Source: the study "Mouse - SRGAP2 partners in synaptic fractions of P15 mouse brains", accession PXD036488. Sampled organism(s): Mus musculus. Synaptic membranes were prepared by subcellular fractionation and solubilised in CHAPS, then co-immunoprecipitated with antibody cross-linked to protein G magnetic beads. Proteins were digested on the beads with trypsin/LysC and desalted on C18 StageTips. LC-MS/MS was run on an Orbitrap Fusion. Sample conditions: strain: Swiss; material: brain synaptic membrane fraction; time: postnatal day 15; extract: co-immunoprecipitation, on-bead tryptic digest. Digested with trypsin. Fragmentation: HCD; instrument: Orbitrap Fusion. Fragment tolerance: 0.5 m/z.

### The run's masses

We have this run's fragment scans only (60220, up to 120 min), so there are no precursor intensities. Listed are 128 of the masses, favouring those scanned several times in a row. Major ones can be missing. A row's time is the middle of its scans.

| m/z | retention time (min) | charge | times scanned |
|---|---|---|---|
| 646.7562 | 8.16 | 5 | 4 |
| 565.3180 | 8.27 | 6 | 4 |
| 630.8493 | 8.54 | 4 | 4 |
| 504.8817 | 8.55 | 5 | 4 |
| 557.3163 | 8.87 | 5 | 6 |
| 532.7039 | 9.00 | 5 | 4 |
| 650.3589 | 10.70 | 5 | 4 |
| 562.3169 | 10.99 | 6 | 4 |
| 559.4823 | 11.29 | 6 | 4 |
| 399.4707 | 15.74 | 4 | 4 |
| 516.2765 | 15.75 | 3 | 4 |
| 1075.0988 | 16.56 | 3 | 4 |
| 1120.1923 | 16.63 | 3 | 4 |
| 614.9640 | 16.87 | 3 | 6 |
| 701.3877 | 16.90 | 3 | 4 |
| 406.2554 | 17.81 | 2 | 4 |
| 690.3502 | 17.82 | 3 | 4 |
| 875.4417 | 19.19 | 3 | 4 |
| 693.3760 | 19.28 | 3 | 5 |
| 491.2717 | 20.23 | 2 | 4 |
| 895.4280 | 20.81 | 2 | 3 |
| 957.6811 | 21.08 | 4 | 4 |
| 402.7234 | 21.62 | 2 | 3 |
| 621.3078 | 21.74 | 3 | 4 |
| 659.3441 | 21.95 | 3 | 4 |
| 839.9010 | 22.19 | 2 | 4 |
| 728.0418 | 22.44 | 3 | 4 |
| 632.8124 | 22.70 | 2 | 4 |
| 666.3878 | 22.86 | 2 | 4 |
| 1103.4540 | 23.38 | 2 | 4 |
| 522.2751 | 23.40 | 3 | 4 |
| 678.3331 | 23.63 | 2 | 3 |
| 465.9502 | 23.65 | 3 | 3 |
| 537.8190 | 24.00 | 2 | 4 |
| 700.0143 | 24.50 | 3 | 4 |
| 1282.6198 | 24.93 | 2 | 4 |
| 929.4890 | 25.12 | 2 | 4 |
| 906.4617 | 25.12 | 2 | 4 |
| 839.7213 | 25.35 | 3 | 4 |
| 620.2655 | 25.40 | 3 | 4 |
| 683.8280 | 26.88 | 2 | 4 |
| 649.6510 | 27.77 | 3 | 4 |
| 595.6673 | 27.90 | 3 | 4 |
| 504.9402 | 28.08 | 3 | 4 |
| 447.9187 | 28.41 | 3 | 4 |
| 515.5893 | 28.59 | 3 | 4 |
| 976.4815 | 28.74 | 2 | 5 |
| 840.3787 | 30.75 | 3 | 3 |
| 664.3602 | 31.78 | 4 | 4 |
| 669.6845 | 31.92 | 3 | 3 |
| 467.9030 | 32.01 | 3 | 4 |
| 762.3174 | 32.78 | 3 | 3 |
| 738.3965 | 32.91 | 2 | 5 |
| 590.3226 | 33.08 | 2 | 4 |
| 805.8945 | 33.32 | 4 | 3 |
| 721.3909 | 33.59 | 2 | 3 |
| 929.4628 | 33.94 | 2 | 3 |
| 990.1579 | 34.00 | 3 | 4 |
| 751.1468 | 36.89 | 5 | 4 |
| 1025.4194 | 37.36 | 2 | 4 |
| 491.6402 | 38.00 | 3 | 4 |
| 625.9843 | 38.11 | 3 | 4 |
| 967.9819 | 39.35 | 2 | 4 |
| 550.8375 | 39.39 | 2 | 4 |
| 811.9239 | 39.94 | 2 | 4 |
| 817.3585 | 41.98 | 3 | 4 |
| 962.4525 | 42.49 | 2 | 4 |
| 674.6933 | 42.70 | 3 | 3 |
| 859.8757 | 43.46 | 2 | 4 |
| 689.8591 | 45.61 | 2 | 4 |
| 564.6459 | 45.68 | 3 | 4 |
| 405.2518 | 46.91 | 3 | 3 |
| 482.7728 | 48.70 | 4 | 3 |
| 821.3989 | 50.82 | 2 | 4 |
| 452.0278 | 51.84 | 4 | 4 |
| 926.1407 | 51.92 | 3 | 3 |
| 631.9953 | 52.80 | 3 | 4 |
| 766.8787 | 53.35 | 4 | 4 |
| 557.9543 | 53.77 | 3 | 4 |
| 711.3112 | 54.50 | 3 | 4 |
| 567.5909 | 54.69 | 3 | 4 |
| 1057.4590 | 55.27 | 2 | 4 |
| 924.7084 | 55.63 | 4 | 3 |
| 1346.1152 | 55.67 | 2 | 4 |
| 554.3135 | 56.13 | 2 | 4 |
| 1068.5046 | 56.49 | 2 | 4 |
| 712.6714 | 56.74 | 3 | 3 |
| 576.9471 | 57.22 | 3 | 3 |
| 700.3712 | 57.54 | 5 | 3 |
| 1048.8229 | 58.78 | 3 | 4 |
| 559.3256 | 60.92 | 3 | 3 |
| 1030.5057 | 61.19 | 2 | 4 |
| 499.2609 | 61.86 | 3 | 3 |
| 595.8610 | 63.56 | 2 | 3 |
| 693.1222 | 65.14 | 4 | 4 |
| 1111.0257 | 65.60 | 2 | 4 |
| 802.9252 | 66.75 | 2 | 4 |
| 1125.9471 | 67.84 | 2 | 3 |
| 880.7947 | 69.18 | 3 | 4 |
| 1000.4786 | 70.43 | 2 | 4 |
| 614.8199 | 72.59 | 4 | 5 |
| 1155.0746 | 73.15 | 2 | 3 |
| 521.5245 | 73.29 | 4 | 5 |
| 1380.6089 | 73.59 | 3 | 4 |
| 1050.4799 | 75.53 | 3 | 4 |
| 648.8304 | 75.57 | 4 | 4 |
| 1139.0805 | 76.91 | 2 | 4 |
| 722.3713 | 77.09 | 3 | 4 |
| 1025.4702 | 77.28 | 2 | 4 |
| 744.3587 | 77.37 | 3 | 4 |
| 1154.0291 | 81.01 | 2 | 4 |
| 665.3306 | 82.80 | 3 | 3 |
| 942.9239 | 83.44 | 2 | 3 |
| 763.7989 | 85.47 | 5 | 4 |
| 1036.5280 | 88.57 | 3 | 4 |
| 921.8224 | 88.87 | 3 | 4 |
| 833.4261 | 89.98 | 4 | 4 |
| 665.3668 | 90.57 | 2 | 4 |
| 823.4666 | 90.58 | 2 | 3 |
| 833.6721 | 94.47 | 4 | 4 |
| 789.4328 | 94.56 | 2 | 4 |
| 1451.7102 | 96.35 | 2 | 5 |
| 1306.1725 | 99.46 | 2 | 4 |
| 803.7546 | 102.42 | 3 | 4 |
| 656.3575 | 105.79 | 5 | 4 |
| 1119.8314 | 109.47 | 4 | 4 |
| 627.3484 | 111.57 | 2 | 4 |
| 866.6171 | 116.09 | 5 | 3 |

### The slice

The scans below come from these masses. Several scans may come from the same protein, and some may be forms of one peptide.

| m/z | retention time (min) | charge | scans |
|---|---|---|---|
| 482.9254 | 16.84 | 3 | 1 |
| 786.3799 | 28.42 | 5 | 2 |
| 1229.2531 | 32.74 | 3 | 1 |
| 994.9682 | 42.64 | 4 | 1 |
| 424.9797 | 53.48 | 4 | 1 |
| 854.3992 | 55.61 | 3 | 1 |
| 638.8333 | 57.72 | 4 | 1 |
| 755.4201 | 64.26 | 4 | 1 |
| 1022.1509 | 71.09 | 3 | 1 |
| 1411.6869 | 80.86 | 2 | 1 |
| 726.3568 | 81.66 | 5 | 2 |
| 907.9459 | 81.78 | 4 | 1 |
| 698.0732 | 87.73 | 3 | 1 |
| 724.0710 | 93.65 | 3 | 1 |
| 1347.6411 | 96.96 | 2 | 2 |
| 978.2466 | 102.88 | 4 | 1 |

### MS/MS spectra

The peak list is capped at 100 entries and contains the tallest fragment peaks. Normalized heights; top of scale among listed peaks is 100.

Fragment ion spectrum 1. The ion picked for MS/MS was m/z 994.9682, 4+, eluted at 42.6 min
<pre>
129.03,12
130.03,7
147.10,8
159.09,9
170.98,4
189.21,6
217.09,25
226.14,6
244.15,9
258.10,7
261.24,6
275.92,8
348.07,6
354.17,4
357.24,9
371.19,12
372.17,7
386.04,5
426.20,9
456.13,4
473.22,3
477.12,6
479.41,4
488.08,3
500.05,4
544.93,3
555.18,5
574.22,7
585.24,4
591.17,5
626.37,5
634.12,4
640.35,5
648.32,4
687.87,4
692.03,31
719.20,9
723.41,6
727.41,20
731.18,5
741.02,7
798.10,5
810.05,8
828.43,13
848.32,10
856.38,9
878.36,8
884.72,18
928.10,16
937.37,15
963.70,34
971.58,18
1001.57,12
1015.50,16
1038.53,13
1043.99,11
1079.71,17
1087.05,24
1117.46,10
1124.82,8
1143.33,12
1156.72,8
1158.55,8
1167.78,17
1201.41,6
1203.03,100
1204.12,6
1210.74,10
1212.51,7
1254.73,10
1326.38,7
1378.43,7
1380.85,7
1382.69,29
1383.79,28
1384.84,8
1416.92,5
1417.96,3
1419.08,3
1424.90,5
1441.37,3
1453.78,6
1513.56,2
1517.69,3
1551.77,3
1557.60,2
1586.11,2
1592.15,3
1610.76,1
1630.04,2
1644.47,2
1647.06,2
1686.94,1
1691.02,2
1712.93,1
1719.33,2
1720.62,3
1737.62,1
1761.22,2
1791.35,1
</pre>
Peptide: SEMENQEQIEESKEQESSSGGSLAPTVQEPKDVLEK (prob. 99%)
What each peak is: 129.03: y1-H2O, 147.10: y1, 217.09: b2, 258.10: y2-H2O, 275.92: y2, 348.07: b3, 371.19: y3-H2O, 477.12: b4, 479.41: y8²⁺, 488.08: y4, 574.22: b5-NH3, 585.24: y5-H2O, 591.17: b5, 692.03: y12²⁺, 719.20: b6, 727.41: y13²⁺, 828.43: y7, 848.32: b7, 856.38: y16²⁺, 884.72: y17²⁺, 928.10: y18²⁺, 963.70: y27³⁺, 971.58: y19²⁺, 1001.57: y28³⁺, 1015.50: y20²⁺, 1043.99: y29³⁺, 1079.71: y21²⁺, 1087.05: y30³⁺, 1143.33: y22²⁺, 1167.78: y32³⁺ or y10-NH3, 1201.41: b10-NH3, 1210.74: y33³⁺, 1382.69: y12, 1383.79: y12 13C, 1453.78: y13, 1630.04: y30²⁺

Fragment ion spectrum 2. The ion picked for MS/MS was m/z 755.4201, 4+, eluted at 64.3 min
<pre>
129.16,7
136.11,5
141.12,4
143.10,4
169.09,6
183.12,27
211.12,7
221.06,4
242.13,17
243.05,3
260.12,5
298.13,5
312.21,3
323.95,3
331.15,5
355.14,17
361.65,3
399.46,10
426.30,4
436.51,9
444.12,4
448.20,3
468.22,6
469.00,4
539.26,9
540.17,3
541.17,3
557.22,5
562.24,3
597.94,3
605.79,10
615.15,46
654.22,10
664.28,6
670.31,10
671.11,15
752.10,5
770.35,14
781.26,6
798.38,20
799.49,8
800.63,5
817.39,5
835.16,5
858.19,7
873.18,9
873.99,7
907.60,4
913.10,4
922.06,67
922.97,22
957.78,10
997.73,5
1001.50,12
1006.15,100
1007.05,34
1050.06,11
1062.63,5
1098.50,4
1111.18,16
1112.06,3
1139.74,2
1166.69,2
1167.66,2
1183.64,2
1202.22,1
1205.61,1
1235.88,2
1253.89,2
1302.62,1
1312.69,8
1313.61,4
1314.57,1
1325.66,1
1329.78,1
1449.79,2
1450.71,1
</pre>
Peptide: IQLIAMQPIPAPPAQHPVLADRVAETNK (prob. 99%)
What each peak is: 242.13: b2, 331.15: y6²⁺, 355.14: b3, 468.22: b4, 539.26: b5, 540.17: b5 13C, 562.24: y5, 615.15: y17³⁺, 670.31: b6, 671.11: y19³⁺, 770.35: a7, 798.38: b7, 799.49: b7 13C, 817.39: y7, 873.18: y16²⁺, 922.06: y17²⁺, 957.78: y18²⁺, 1006.15: y19²⁺, 1062.63: y20²⁺, 1098.50: y10-H2O, 1111.18: y21²⁺, 1312.69: y12, 1313.61: y12 13C, 1449.79: y13, 1450.71: y13 13C

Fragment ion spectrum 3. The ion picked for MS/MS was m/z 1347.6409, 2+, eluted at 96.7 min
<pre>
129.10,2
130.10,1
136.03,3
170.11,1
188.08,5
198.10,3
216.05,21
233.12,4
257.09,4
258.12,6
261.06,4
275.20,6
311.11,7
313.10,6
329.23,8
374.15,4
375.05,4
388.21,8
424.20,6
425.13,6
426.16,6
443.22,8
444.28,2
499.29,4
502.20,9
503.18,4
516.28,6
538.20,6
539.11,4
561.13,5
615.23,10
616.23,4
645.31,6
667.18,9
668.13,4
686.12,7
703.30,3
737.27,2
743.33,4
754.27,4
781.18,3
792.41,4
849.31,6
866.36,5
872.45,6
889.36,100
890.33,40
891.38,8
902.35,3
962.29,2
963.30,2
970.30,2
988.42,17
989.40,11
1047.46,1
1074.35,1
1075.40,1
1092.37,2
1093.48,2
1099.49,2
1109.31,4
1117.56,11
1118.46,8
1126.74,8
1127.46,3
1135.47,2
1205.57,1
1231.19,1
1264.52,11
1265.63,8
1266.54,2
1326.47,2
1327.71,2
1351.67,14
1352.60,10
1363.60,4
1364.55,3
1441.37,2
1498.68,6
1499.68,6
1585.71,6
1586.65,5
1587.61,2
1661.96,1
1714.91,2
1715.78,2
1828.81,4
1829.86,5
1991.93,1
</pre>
Peptide: NTLNPYYNESFSFEVPFEQIQK (prob. 99%)
What each peak is: 129.10: y1-H2O, 136.03: imm(Y), 188.08: a2, 198.10: b2-H2O, 216.05: b2, 257.09: y2-H2O, 258.12: y2-NH3, 275.20: y2, 311.11: b3-H2O, 329.23: b3, 388.21: y3, 425.13: b4-H2O, 426.16: b4-NH3, 443.22: b4, 444.28: b4 13C, 499.29: y4-NH3, 516.28: y4, 645.31: y5, 667.18: y11-H2O²⁺, 703.30: b6, 792.41: y6, 849.31: b7-NH3, 866.36: b7, 872.45: y7-NH3, 889.36: y7, 890.33: y7 13C, 963.30: b8-NH3, 988.42: y8, 989.40: y8 13C, 1109.31: b9, 1117.56: y9, 1118.46: y9 13C, 1126.74: y18²⁺, 1264.52: y10, 1265.63: y10 13C, 1351.67: y11, 1352.60: y11 13C, 1498.68: y12, 1499.68: y12 13C, 1585.71: y13, 1586.65: y13 13C, 1714.91: y14, 1715.78: y14 13C, 1828.81: y15, 1829.86: y15 13C

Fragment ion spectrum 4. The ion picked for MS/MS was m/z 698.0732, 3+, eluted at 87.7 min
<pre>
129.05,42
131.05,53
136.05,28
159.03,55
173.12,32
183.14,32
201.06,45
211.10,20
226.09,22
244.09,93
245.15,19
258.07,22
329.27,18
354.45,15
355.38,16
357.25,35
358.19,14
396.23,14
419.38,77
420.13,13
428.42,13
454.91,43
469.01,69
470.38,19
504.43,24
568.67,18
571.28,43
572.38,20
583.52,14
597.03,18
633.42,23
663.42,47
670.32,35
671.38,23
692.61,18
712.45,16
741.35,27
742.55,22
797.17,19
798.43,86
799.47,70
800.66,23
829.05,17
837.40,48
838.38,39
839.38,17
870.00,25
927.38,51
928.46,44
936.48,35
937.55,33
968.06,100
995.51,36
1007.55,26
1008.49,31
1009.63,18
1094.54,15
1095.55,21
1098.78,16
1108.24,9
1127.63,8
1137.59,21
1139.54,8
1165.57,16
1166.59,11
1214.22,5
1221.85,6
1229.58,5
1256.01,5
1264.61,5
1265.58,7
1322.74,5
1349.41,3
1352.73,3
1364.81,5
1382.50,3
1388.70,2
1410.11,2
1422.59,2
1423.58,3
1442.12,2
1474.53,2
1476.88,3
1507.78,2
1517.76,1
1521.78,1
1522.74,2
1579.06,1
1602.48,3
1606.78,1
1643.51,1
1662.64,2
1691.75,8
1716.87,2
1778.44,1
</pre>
Peptide: SAPVLRLEEVAEGAVTILPK (prob. 98%)
What each peak is: 129.05: y1-H2O, 131.05: a2, 159.03: b2, 226.09: y2-H2O, 244.09: y2, 357.25: y3, 470.38: y4, 571.28: y5, 572.38: y5 13C, 583.52: b11²⁺, 670.32: y6, 741.35: y7, 798.43: y8, 870.00: y16²⁺, 927.38: y9, 968.06: y18²⁺, 995.51: b9, 1094.54: b10, 1165.57: b11, 1166.59: b11 13C, 1422.59: b14, 1521.78: b15

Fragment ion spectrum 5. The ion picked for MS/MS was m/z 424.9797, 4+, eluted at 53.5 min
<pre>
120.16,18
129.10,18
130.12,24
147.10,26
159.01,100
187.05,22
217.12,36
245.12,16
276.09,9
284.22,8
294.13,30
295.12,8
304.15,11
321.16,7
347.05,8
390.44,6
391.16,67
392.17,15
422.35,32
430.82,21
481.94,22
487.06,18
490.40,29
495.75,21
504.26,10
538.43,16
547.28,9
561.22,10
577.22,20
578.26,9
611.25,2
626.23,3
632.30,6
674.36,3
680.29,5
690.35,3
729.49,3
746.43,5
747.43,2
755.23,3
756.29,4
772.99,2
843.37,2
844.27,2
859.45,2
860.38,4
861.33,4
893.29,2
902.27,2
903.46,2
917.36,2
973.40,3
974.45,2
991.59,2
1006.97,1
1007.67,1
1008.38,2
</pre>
Peptide: RFKEANNFLWPFK (prob. 99%)
What each peak is: 120.16: imm(F), 129.10: a1 or y1-H2O, 130.12: y1-NH3, 147.10: y1, 159.01: imm(W), 217.12: b3²⁺, 276.09: a2 or y2-H2O, 294.13: y2, 304.15: b2, 391.16: y3, 392.17: y3 13C, 430.82: b7²⁺, 495.75: b8-NH3²⁺ or b8-H2O²⁺, 504.26: b8²⁺, 561.22: b4, 577.22: y4, 578.26: y4 13C, 632.30: b5, 690.35: y5, 746.43: b6, 747.43: b6 13C, 860.38: b7

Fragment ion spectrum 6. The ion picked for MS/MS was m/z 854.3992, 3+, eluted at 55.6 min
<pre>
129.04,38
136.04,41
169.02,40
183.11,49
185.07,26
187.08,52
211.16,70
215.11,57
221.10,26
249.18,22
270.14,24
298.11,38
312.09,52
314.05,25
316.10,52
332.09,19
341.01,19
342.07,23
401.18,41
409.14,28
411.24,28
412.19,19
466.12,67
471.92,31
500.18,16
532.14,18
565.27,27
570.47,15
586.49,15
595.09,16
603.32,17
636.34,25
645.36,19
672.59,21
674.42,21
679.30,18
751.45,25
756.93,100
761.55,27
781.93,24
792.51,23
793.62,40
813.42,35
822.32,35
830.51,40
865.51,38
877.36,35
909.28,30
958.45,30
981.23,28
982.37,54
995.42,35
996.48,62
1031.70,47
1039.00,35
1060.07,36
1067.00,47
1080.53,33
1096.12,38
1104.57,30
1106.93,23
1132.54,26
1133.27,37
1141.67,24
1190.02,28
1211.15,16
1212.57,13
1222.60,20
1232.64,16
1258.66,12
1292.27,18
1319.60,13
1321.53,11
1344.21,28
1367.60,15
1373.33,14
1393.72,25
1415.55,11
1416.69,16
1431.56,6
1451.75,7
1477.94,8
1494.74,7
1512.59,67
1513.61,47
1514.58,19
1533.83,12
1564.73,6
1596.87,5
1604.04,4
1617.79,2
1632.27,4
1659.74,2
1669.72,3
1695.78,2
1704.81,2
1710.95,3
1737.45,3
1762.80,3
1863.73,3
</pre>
Peptide: VDTIAADESFPASSSSSSWAVGPHR (prob. 99%)
What each peak is: 187.08: a2, 215.11: b2, 298.11: b3-H2O, 312.09: y2, 316.10: b3, 409.14: y3, 411.24: b4-H2O, 466.12: y4, 500.18: b5, 565.27: y5, 636.34: y6, 672.59: y13²⁺, 756.93: y15²⁺, 822.32: y7, 830.51: y16²⁺, 909.28: y8, 996.48: y9, 1031.70: y20²⁺, 1067.00: y21²⁺, 1222.60: y24-H2O²⁺, 1415.55: y14, 1494.74: y15-H2O, 1512.59: y15, 1513.61: y15 13C, 1659.74: y16

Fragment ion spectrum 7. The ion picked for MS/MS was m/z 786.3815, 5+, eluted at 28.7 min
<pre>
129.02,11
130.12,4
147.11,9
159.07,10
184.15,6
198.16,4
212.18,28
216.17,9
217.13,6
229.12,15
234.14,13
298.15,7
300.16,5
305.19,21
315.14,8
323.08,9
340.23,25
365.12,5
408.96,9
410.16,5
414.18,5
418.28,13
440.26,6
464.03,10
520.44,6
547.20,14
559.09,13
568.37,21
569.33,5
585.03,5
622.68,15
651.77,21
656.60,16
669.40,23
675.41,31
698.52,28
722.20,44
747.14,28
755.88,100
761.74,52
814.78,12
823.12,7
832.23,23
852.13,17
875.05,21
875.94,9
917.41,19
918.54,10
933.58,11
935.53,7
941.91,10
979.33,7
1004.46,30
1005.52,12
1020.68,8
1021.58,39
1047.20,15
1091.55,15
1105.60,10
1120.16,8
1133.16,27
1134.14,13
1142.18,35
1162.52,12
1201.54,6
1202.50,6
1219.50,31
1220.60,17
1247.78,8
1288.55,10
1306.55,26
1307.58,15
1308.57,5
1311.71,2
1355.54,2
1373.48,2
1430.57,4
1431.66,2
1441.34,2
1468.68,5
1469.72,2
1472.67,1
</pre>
Peptide: SRLYPQAQHSHYPHYSASATPNQSGGTSEIQELASK (prob. 99%)
What each peak is: 129.02: y1-H2O, 147.11: y1, 234.14: y2, 305.19: y3, 340.23: b3-NH3, 408.96: b7²⁺, 418.28: y4, 547.20: y5, 675.41: y6, 761.74: b20³⁺, 832.23: b22³⁺, 852.13: b14²⁺, 875.05: y25³⁺ or b23³⁺, 917.41: y8, 918.54: y8 13C, 933.58: b15²⁺, 941.91: b26³⁺, 979.33: y20-H2O²⁺, 1004.46: y9, 1005.52: y9 13C, 1091.55: b19²⁺, 1105.60: y10, 1133.16: b20-H2O²⁺, 1142.18: b20²⁺, 1162.52: y11, 1201.54: y12-H2O, 1202.50: y12-NH3, 1219.50: y12, 1220.60: y12 13C, 1247.78: b22²⁺, 1288.55: b11-NH3 or y13-H2O, 1306.55: y13, 1307.58: y13 13C, 1355.54: b24²⁺, 1468.68: b12, 1469.72: b12 13C

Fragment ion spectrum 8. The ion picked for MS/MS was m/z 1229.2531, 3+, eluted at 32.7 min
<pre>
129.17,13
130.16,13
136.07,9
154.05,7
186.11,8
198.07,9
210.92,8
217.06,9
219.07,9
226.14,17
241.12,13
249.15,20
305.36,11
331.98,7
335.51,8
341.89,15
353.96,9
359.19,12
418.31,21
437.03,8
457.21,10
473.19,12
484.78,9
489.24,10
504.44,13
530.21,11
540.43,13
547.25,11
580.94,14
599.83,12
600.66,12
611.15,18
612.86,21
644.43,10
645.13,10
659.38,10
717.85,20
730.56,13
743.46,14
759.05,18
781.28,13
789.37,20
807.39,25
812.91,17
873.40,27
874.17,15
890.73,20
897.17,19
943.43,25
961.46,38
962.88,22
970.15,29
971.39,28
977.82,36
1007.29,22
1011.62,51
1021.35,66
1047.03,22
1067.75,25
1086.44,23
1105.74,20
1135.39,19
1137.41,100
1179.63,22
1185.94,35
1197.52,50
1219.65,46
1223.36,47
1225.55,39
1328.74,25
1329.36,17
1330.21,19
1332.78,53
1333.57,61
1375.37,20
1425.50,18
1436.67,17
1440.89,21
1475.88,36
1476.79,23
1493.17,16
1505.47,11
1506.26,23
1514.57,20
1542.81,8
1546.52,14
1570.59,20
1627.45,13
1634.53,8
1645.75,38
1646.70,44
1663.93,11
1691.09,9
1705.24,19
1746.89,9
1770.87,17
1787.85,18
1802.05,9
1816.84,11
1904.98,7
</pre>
Peptide: LYPQAQHSHYPHYSASATPNQSGGTSEIQELASK isolated at M+1 (prob. 75%); LYPQAQHSHYPHYSASATPN[Deamidated]QSGGTSEIQELASK (prob. 10%)
What each peak is (top candidate): 129.17: y1-H2O, 136.07: imm(Y), 217.06: y2-NH3, 249.15: a2, 305.36: y3, 418.31: y4, 530.21: y5-NH3, 547.25: y5, 717.85: y14²⁺, 730.56: b12²⁺, 970.15: b17²⁺, 1011.62: b18-H2O²⁺, 1047.03: b29³⁺, 1105.74: y10, 1197.52: a10, 1219.65: y12, 1225.55: b10, 1493.17: y28²⁺, 1634.53: b30²⁺, 1645.75: y16, 1646.70: y16 13C, 1691.09: b31²⁺, 1705.24: y32²⁺, 1746.89: y17, 1904.98: y19

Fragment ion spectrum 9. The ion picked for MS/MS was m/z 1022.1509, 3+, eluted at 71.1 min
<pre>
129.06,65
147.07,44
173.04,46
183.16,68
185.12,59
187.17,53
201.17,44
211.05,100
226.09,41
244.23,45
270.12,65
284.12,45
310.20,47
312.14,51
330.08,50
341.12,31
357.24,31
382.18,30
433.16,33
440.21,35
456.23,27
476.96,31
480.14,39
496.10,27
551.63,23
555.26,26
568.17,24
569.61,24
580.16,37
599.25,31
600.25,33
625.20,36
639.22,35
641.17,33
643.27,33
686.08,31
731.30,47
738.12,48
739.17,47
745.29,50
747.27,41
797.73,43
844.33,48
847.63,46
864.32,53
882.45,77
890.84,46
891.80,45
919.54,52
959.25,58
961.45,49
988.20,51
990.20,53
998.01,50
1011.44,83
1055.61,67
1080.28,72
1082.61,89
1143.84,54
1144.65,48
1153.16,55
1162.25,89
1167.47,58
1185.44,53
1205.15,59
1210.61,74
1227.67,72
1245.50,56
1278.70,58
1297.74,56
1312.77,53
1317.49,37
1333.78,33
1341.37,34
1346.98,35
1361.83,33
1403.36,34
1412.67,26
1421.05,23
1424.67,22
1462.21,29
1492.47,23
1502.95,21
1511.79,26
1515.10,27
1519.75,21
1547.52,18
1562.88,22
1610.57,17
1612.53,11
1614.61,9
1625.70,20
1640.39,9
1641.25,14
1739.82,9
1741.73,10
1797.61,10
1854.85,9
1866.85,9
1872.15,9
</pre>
Peptide: NSHSSSYTPNSFSSEELQAEPLDLSLPK (prob. 99%)
What each peak is: 129.06: y1-H2O, 147.07: y1, 226.09: y2-H2O, 244.23: y2, 357.24: y3, 382.18: b7²⁺, 496.10: b5-NH3, 600.25: b6, 864.32: b8, 882.45: y8, 961.45: b9, 1011.44: y9, 1082.61: y10, 1210.61: y11, 1612.53: b15, 1741.73: b16, 1854.85: b17

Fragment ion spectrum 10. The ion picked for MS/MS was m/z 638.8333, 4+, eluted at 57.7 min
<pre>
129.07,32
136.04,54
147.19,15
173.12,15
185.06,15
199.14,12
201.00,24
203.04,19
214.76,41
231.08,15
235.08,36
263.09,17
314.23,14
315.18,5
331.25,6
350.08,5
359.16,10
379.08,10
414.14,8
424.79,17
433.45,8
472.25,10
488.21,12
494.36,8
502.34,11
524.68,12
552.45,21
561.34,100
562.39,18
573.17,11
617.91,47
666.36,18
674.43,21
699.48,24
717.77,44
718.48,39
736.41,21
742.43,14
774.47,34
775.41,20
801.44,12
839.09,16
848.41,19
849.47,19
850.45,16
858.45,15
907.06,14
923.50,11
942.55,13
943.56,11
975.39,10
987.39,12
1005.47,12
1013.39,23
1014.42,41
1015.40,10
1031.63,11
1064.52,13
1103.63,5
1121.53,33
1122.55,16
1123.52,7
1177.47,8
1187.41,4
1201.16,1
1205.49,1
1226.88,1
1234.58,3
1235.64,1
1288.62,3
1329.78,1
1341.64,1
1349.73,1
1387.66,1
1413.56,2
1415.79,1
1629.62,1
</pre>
Peptide: TEQLTDSTEISLLPSDIDRYKK (prob. 99%)
What each peak is: 129.07: y1-H2O, 136.04: imm(Y), 147.19: y1, 203.04: a2, 231.08: b2, 331.25: a3, 359.16: b3, 472.25: b4, 561.34: y9²⁺, 573.17: b5, 617.91: y10²⁺, 674.43: y11²⁺, 717.77: y12²⁺, 774.47: y13²⁺, 839.09: y14²⁺, 848.41: a8, 858.45: b8-H2O, 987.39: b9-H2O, 1005.47: b9, 1103.63: y9-H2O, 1121.53: y9, 1122.55: y9 13C, 1187.41: b11-H2O, 1205.49: b11, 1234.58: y10, 1235.64: y10 13C, 1413.56: b13-H2O

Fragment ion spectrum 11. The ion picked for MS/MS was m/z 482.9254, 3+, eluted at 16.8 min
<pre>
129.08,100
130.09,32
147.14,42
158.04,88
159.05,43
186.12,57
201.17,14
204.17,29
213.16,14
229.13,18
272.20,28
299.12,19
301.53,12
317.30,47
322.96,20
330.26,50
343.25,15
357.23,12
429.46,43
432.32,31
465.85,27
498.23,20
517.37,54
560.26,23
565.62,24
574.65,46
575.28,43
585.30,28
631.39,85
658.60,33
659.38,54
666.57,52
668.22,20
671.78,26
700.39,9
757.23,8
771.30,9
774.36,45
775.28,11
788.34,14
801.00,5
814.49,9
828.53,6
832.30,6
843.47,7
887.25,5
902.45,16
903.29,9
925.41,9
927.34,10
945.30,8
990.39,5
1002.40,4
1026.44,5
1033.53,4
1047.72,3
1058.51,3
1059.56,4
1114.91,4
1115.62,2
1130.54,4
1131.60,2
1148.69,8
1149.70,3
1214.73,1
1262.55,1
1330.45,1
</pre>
Peptide: NAIN[Deamidated]MKDVKDLGK (prob. 99%)
What each peak is: 129.08: y1-H2O, 147.14: y1, 158.04: a2, 186.12: b2, 204.17: y2, 299.12: b3, 301.53: y8³⁺, 317.30: y3, 330.26: y6²⁺, 432.32: y4, 517.37: y9²⁺, 560.26: y5, 574.65: y10²⁺, 631.39: y11²⁺, 659.38: y6, 774.36: y7, 775.28: y7 13C, 788.34: b7, 902.45: y8, 903.29: y8 13C, 1033.53: y9, 1130.54: b10, 1148.69: y10, 1149.70: y10 13C

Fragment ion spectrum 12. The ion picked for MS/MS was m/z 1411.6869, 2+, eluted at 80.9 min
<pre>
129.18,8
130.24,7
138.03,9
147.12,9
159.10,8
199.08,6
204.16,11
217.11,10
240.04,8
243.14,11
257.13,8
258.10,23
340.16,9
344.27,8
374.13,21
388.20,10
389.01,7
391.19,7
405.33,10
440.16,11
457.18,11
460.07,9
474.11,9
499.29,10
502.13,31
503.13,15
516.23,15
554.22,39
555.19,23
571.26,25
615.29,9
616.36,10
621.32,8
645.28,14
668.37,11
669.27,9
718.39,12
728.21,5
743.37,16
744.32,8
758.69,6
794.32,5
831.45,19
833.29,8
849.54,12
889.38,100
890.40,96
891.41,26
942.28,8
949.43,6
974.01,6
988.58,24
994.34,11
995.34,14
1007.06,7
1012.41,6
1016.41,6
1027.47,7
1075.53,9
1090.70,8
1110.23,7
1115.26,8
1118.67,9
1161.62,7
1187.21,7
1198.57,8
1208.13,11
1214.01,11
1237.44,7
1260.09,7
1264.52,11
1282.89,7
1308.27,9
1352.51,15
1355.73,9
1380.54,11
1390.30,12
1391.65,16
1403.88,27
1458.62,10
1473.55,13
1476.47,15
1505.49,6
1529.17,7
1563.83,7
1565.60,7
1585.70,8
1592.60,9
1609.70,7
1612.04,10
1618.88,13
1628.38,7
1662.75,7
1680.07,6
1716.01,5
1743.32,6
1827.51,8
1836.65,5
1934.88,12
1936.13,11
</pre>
Compared with scan 3, the neutral mass is about 128.09 Da heavier. The peaks in common include that scan's y3, y4, y5, y7, y8, y10 and y13. Shifted by that mass: scan 3's b2 to 344.27 (b3 here), b3 to 457.18 (b4 here), b4 to 571.26 (b5 here), b6 to 831.45 (b7 here), b7 to 994.34 (b8 here).
Peptide: KNTLNPYYNESFSFEVPFEQIQK (prob. 99%)
What each peak is: 147.12: y1, 243.14: b2, 257.13: y2-H2O, 258.10: y2-NH3, 344.27: b3, 388.20: y3, 440.16: b4-NH3, 457.18: b4, 499.29: y4-NH3, 516.23: y4, 554.22: b5-NH3, 571.26: b5, 645.28: y5, 668.37: b6, 831.45: b7, 889.38: y7, 988.58: y8, 994.34: b8, 1237.44: b10, 1264.52: y10, 1585.70: y13

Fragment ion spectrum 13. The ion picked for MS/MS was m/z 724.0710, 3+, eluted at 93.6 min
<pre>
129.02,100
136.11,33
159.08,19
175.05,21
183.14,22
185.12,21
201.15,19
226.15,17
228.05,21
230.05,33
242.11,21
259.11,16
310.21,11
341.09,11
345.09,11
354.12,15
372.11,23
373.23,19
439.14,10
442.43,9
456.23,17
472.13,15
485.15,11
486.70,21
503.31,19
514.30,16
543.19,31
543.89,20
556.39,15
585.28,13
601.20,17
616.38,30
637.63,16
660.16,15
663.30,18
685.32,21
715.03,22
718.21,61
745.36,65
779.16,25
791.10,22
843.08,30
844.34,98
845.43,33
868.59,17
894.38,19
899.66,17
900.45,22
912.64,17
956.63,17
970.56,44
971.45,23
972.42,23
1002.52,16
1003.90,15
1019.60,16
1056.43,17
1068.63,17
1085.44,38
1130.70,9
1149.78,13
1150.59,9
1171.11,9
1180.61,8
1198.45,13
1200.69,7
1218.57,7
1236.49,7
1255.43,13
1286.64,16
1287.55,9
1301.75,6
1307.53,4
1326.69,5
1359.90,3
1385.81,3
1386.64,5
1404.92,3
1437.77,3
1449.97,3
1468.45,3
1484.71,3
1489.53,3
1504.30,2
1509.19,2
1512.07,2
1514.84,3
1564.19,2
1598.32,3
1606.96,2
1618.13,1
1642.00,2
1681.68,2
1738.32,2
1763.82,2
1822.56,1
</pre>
Peptide: EELLKQ[Deamidated]LDDLKVELSQLR (prob. 95%)
What each peak is: 175.05: y1, 259.11: b2, 354.12: b3-H2O, 372.11: b3, 485.15: b4, 486.70: y8²⁺, 503.31: y4, 543.19: b9²⁺ or y9²⁺, 585.28: a5, 601.20: y10²⁺, 616.38: y5, 715.03: y12²⁺, 718.21: precursor-H2O³⁺, 745.36: y6, 843.08: y14²⁺, 844.34: y7, 845.43: y7 13C, 900.45: y15²⁺, 956.63: y16²⁺, 970.56: b8, 971.45: b8 13C, 972.42: y8, 1085.44: b9 or y9, 1180.61: b10-H2O, 1198.45: b10, 1200.69: y10, 1326.69: b11

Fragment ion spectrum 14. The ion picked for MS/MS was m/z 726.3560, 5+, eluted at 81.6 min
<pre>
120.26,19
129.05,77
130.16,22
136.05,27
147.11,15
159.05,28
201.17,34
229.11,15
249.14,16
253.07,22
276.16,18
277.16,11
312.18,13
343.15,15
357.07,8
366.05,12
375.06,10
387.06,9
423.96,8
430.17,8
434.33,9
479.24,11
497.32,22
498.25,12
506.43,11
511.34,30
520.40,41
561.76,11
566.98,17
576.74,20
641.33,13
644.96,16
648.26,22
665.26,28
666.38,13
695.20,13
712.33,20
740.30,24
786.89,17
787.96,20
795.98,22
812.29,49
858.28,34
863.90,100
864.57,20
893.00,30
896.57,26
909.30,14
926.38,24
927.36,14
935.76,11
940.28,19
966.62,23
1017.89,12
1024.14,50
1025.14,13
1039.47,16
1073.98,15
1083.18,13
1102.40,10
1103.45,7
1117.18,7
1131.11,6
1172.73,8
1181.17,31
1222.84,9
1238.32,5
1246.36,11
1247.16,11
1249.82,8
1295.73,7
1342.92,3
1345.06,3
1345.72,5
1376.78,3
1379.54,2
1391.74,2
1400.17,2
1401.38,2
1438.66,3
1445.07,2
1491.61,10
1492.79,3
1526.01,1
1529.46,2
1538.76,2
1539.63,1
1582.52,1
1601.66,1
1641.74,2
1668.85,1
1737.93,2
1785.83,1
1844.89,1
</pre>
Peptide: HDIIGEFKVPMNTVDFGHVTEEWRDLQSAEK (prob. 99%)
What each peak is: 120.26: imm(F), 129.05: y1-H2O, 147.11: y1, 159.05: imm(W), 253.07: b2, 276.16: y2, 366.05: b3, 434.33: y4, 479.24: b4, 511.34: b9-H2O²⁺, 520.40: b9²⁺, 566.98: y9²⁺, 644.96: y16³⁺, 665.26: b6, 666.38: b6 13C, 787.96: y20³⁺, 795.98: y13²⁺, 812.29: b7, 863.90: y22³⁺, 864.57: y14²⁺, 893.00: y15²⁺, 940.28: b8, 966.62: y16²⁺, 1024.14: y17²⁺, 1039.47: b9, 1073.98: y18²⁺, 1181.17: y20²⁺, 1246.36: y21²⁺, 1345.06: y23²⁺, 1491.61: y12, 1492.79: y12 13C

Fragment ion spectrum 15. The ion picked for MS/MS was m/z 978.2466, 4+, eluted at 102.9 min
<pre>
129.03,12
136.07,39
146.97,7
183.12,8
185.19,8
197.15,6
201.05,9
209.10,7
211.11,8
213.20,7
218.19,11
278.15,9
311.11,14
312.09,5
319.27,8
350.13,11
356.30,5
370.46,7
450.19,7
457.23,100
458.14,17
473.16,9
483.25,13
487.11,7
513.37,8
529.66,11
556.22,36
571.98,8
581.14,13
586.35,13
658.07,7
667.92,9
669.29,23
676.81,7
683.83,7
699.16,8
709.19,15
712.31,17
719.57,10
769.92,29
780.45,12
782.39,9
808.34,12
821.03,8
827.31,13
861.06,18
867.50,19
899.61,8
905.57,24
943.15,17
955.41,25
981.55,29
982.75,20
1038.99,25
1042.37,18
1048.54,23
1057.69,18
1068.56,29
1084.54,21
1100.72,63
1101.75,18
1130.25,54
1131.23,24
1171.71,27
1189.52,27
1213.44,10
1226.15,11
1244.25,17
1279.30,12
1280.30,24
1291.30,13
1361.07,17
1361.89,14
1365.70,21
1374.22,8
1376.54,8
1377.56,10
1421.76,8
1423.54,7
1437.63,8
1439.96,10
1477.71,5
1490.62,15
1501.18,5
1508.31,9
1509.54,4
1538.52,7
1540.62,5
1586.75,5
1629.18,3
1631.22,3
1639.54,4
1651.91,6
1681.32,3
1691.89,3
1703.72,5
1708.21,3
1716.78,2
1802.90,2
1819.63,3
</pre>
Peptide: GGRIVNDDQSFYADIYMEDGLIKQIGDNLIVPGGVK (prob. 99%)
What each peak is: 129.03: y1-H2O, 136.07: imm(Y), 146.97: y1, 457.23: y5, 458.14: y5 13C, 483.25: b5, 556.22: y6, 669.29: y7, 676.81: b12²⁺, 712.31: b7, 719.57: y14²⁺, 769.92: b14²⁺, 782.39: y8, 827.31: b8, 861.06: y17²⁺, 955.41: b9, 1042.37: b10, 1048.54: y20²⁺, 1068.56: y11, 1130.25: y21²⁺, 1171.71: b21-H2O²⁺, 1189.52: b11, 1244.25: y23²⁺, 1361.07: y25²⁺, 1421.76: b25²⁺, 1423.54: b13, 1538.52: b14, 1651.91: b15

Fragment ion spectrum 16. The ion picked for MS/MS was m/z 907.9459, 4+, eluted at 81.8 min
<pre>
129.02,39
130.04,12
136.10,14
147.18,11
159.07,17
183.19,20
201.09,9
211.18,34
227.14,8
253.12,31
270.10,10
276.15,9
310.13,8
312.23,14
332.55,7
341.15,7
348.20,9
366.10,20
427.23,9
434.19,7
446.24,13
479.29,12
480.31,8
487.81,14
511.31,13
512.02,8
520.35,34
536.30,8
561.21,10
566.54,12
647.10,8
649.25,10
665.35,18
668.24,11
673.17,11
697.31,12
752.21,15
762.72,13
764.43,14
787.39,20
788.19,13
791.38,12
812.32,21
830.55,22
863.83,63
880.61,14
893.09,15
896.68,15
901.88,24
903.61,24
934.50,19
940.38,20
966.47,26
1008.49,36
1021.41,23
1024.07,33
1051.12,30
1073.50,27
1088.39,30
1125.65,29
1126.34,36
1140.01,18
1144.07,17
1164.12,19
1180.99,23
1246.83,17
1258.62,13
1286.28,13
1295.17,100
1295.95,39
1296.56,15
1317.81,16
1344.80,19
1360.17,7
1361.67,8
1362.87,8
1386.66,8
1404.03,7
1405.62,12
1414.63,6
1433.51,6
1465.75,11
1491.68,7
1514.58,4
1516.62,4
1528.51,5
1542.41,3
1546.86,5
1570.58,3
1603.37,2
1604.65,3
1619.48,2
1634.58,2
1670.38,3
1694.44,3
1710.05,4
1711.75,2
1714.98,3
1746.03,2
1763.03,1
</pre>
Peptide: HDIIGEFKVPMNTVDFGHVTEEWRDLQSAEK isolated at M+1 (prob. 99%)
What each peak is: 129.02: y1-H2O, 147.18: y1, 159.07: imm(W), 253.12: b2, 276.15: y2, 348.20: b3-H2O, 366.10: b3, 434.19: y4, 479.29: b4, 520.35: b9²⁺, 536.30: b5, 566.54: b15³⁺ or y9²⁺, 665.35: b6, 791.38: b14²⁺, 812.32: b7, 863.83: y22³⁺, 893.09: y15²⁺, 940.38: b8, 966.47: y16²⁺, 1021.41: b9-H2O, 1024.07: y17²⁺, 1073.50: y18²⁺, 1088.39: y28³⁺, 1126.34: y29³⁺, 1180.99: y20²⁺, 1246.83: y21²⁺, 1295.17: y22²⁺, 1344.80: y23²⁺, 1465.75: b13-NH3, 1491.68: y12, 1546.86: y26²⁺

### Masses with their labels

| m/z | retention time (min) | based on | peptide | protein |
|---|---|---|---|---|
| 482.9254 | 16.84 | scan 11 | NAIN[Deamidated]MKDVKDLGK | Syt1 |
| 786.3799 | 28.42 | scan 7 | SRLYPQAQHSHYPHYSASATPNQSGGTSEIQELASK | Purg |
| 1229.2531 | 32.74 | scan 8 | LYPQAQHSHYPHYSASATPNQSGGTSEIQELASK isolated at M+1 (uncertain) | Purg |
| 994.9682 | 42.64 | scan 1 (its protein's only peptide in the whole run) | SEMENQEQIEESKEQESSSGGSLAPTVQEPKDVLEK | Tmx3 (rests on one peptide) |
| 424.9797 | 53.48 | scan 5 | RFKEANNFLWPFK | Rpl7 |
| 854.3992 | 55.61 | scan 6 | VDTIAADESFPASSSSSSWAVGPHR | Ephb6 |
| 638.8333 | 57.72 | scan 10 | TEQLTDSTEISLLPSDIDRYKK | Gpd2 |
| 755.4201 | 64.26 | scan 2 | IQLIAMQPIPAPPAQHPVLADRVAETNK | Kiaa1549 |
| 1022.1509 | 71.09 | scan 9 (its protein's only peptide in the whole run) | NSHSSSYTPNSFSSEELQAEPLDLSLPK | Zeb2 (rests on one peptide) |
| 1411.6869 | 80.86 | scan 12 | KNTLNPYYNESFSFEVPFEQIQK | Syt1 |
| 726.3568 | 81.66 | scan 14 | HDIIGEFKVPMNTVDFGHVTEEWRDLQSAEK | Syt1 |
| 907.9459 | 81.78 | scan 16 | HDIIGEFKVPMNTVDFGHVTEEWRDLQSAEK isolated at M+1 | Syt1 |
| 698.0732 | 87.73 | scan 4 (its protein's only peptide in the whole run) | SAPVLRLEEVAEGAVTILPK | Grm4 (rests on one peptide) |
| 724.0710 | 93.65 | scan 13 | EELLKQ[Deamidated]LDDLKVELSQLR | Rpl35 |
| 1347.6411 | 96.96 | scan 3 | NTLNPYYNESFSFEVPFEQIQK | Syt1 |
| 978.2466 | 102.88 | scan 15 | GGRIVNDDQSFYADIYMEDGLIKQIGDNLIVPGGVK | Dpysl3 |

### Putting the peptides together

- Scans 3, 11, 12, 14 and 16: 4 peptides of Synaptotagmin-1 (Syt1, P46096). These scans cover residues 99-111, 237-267 and 332-354 of its 421 residues.
- Scans 7 and 8: 2 peptides of Purine-rich element-binding protein gamma (Purg, Q8R4E6). These scans cover residues 31-66 of its 350 residues.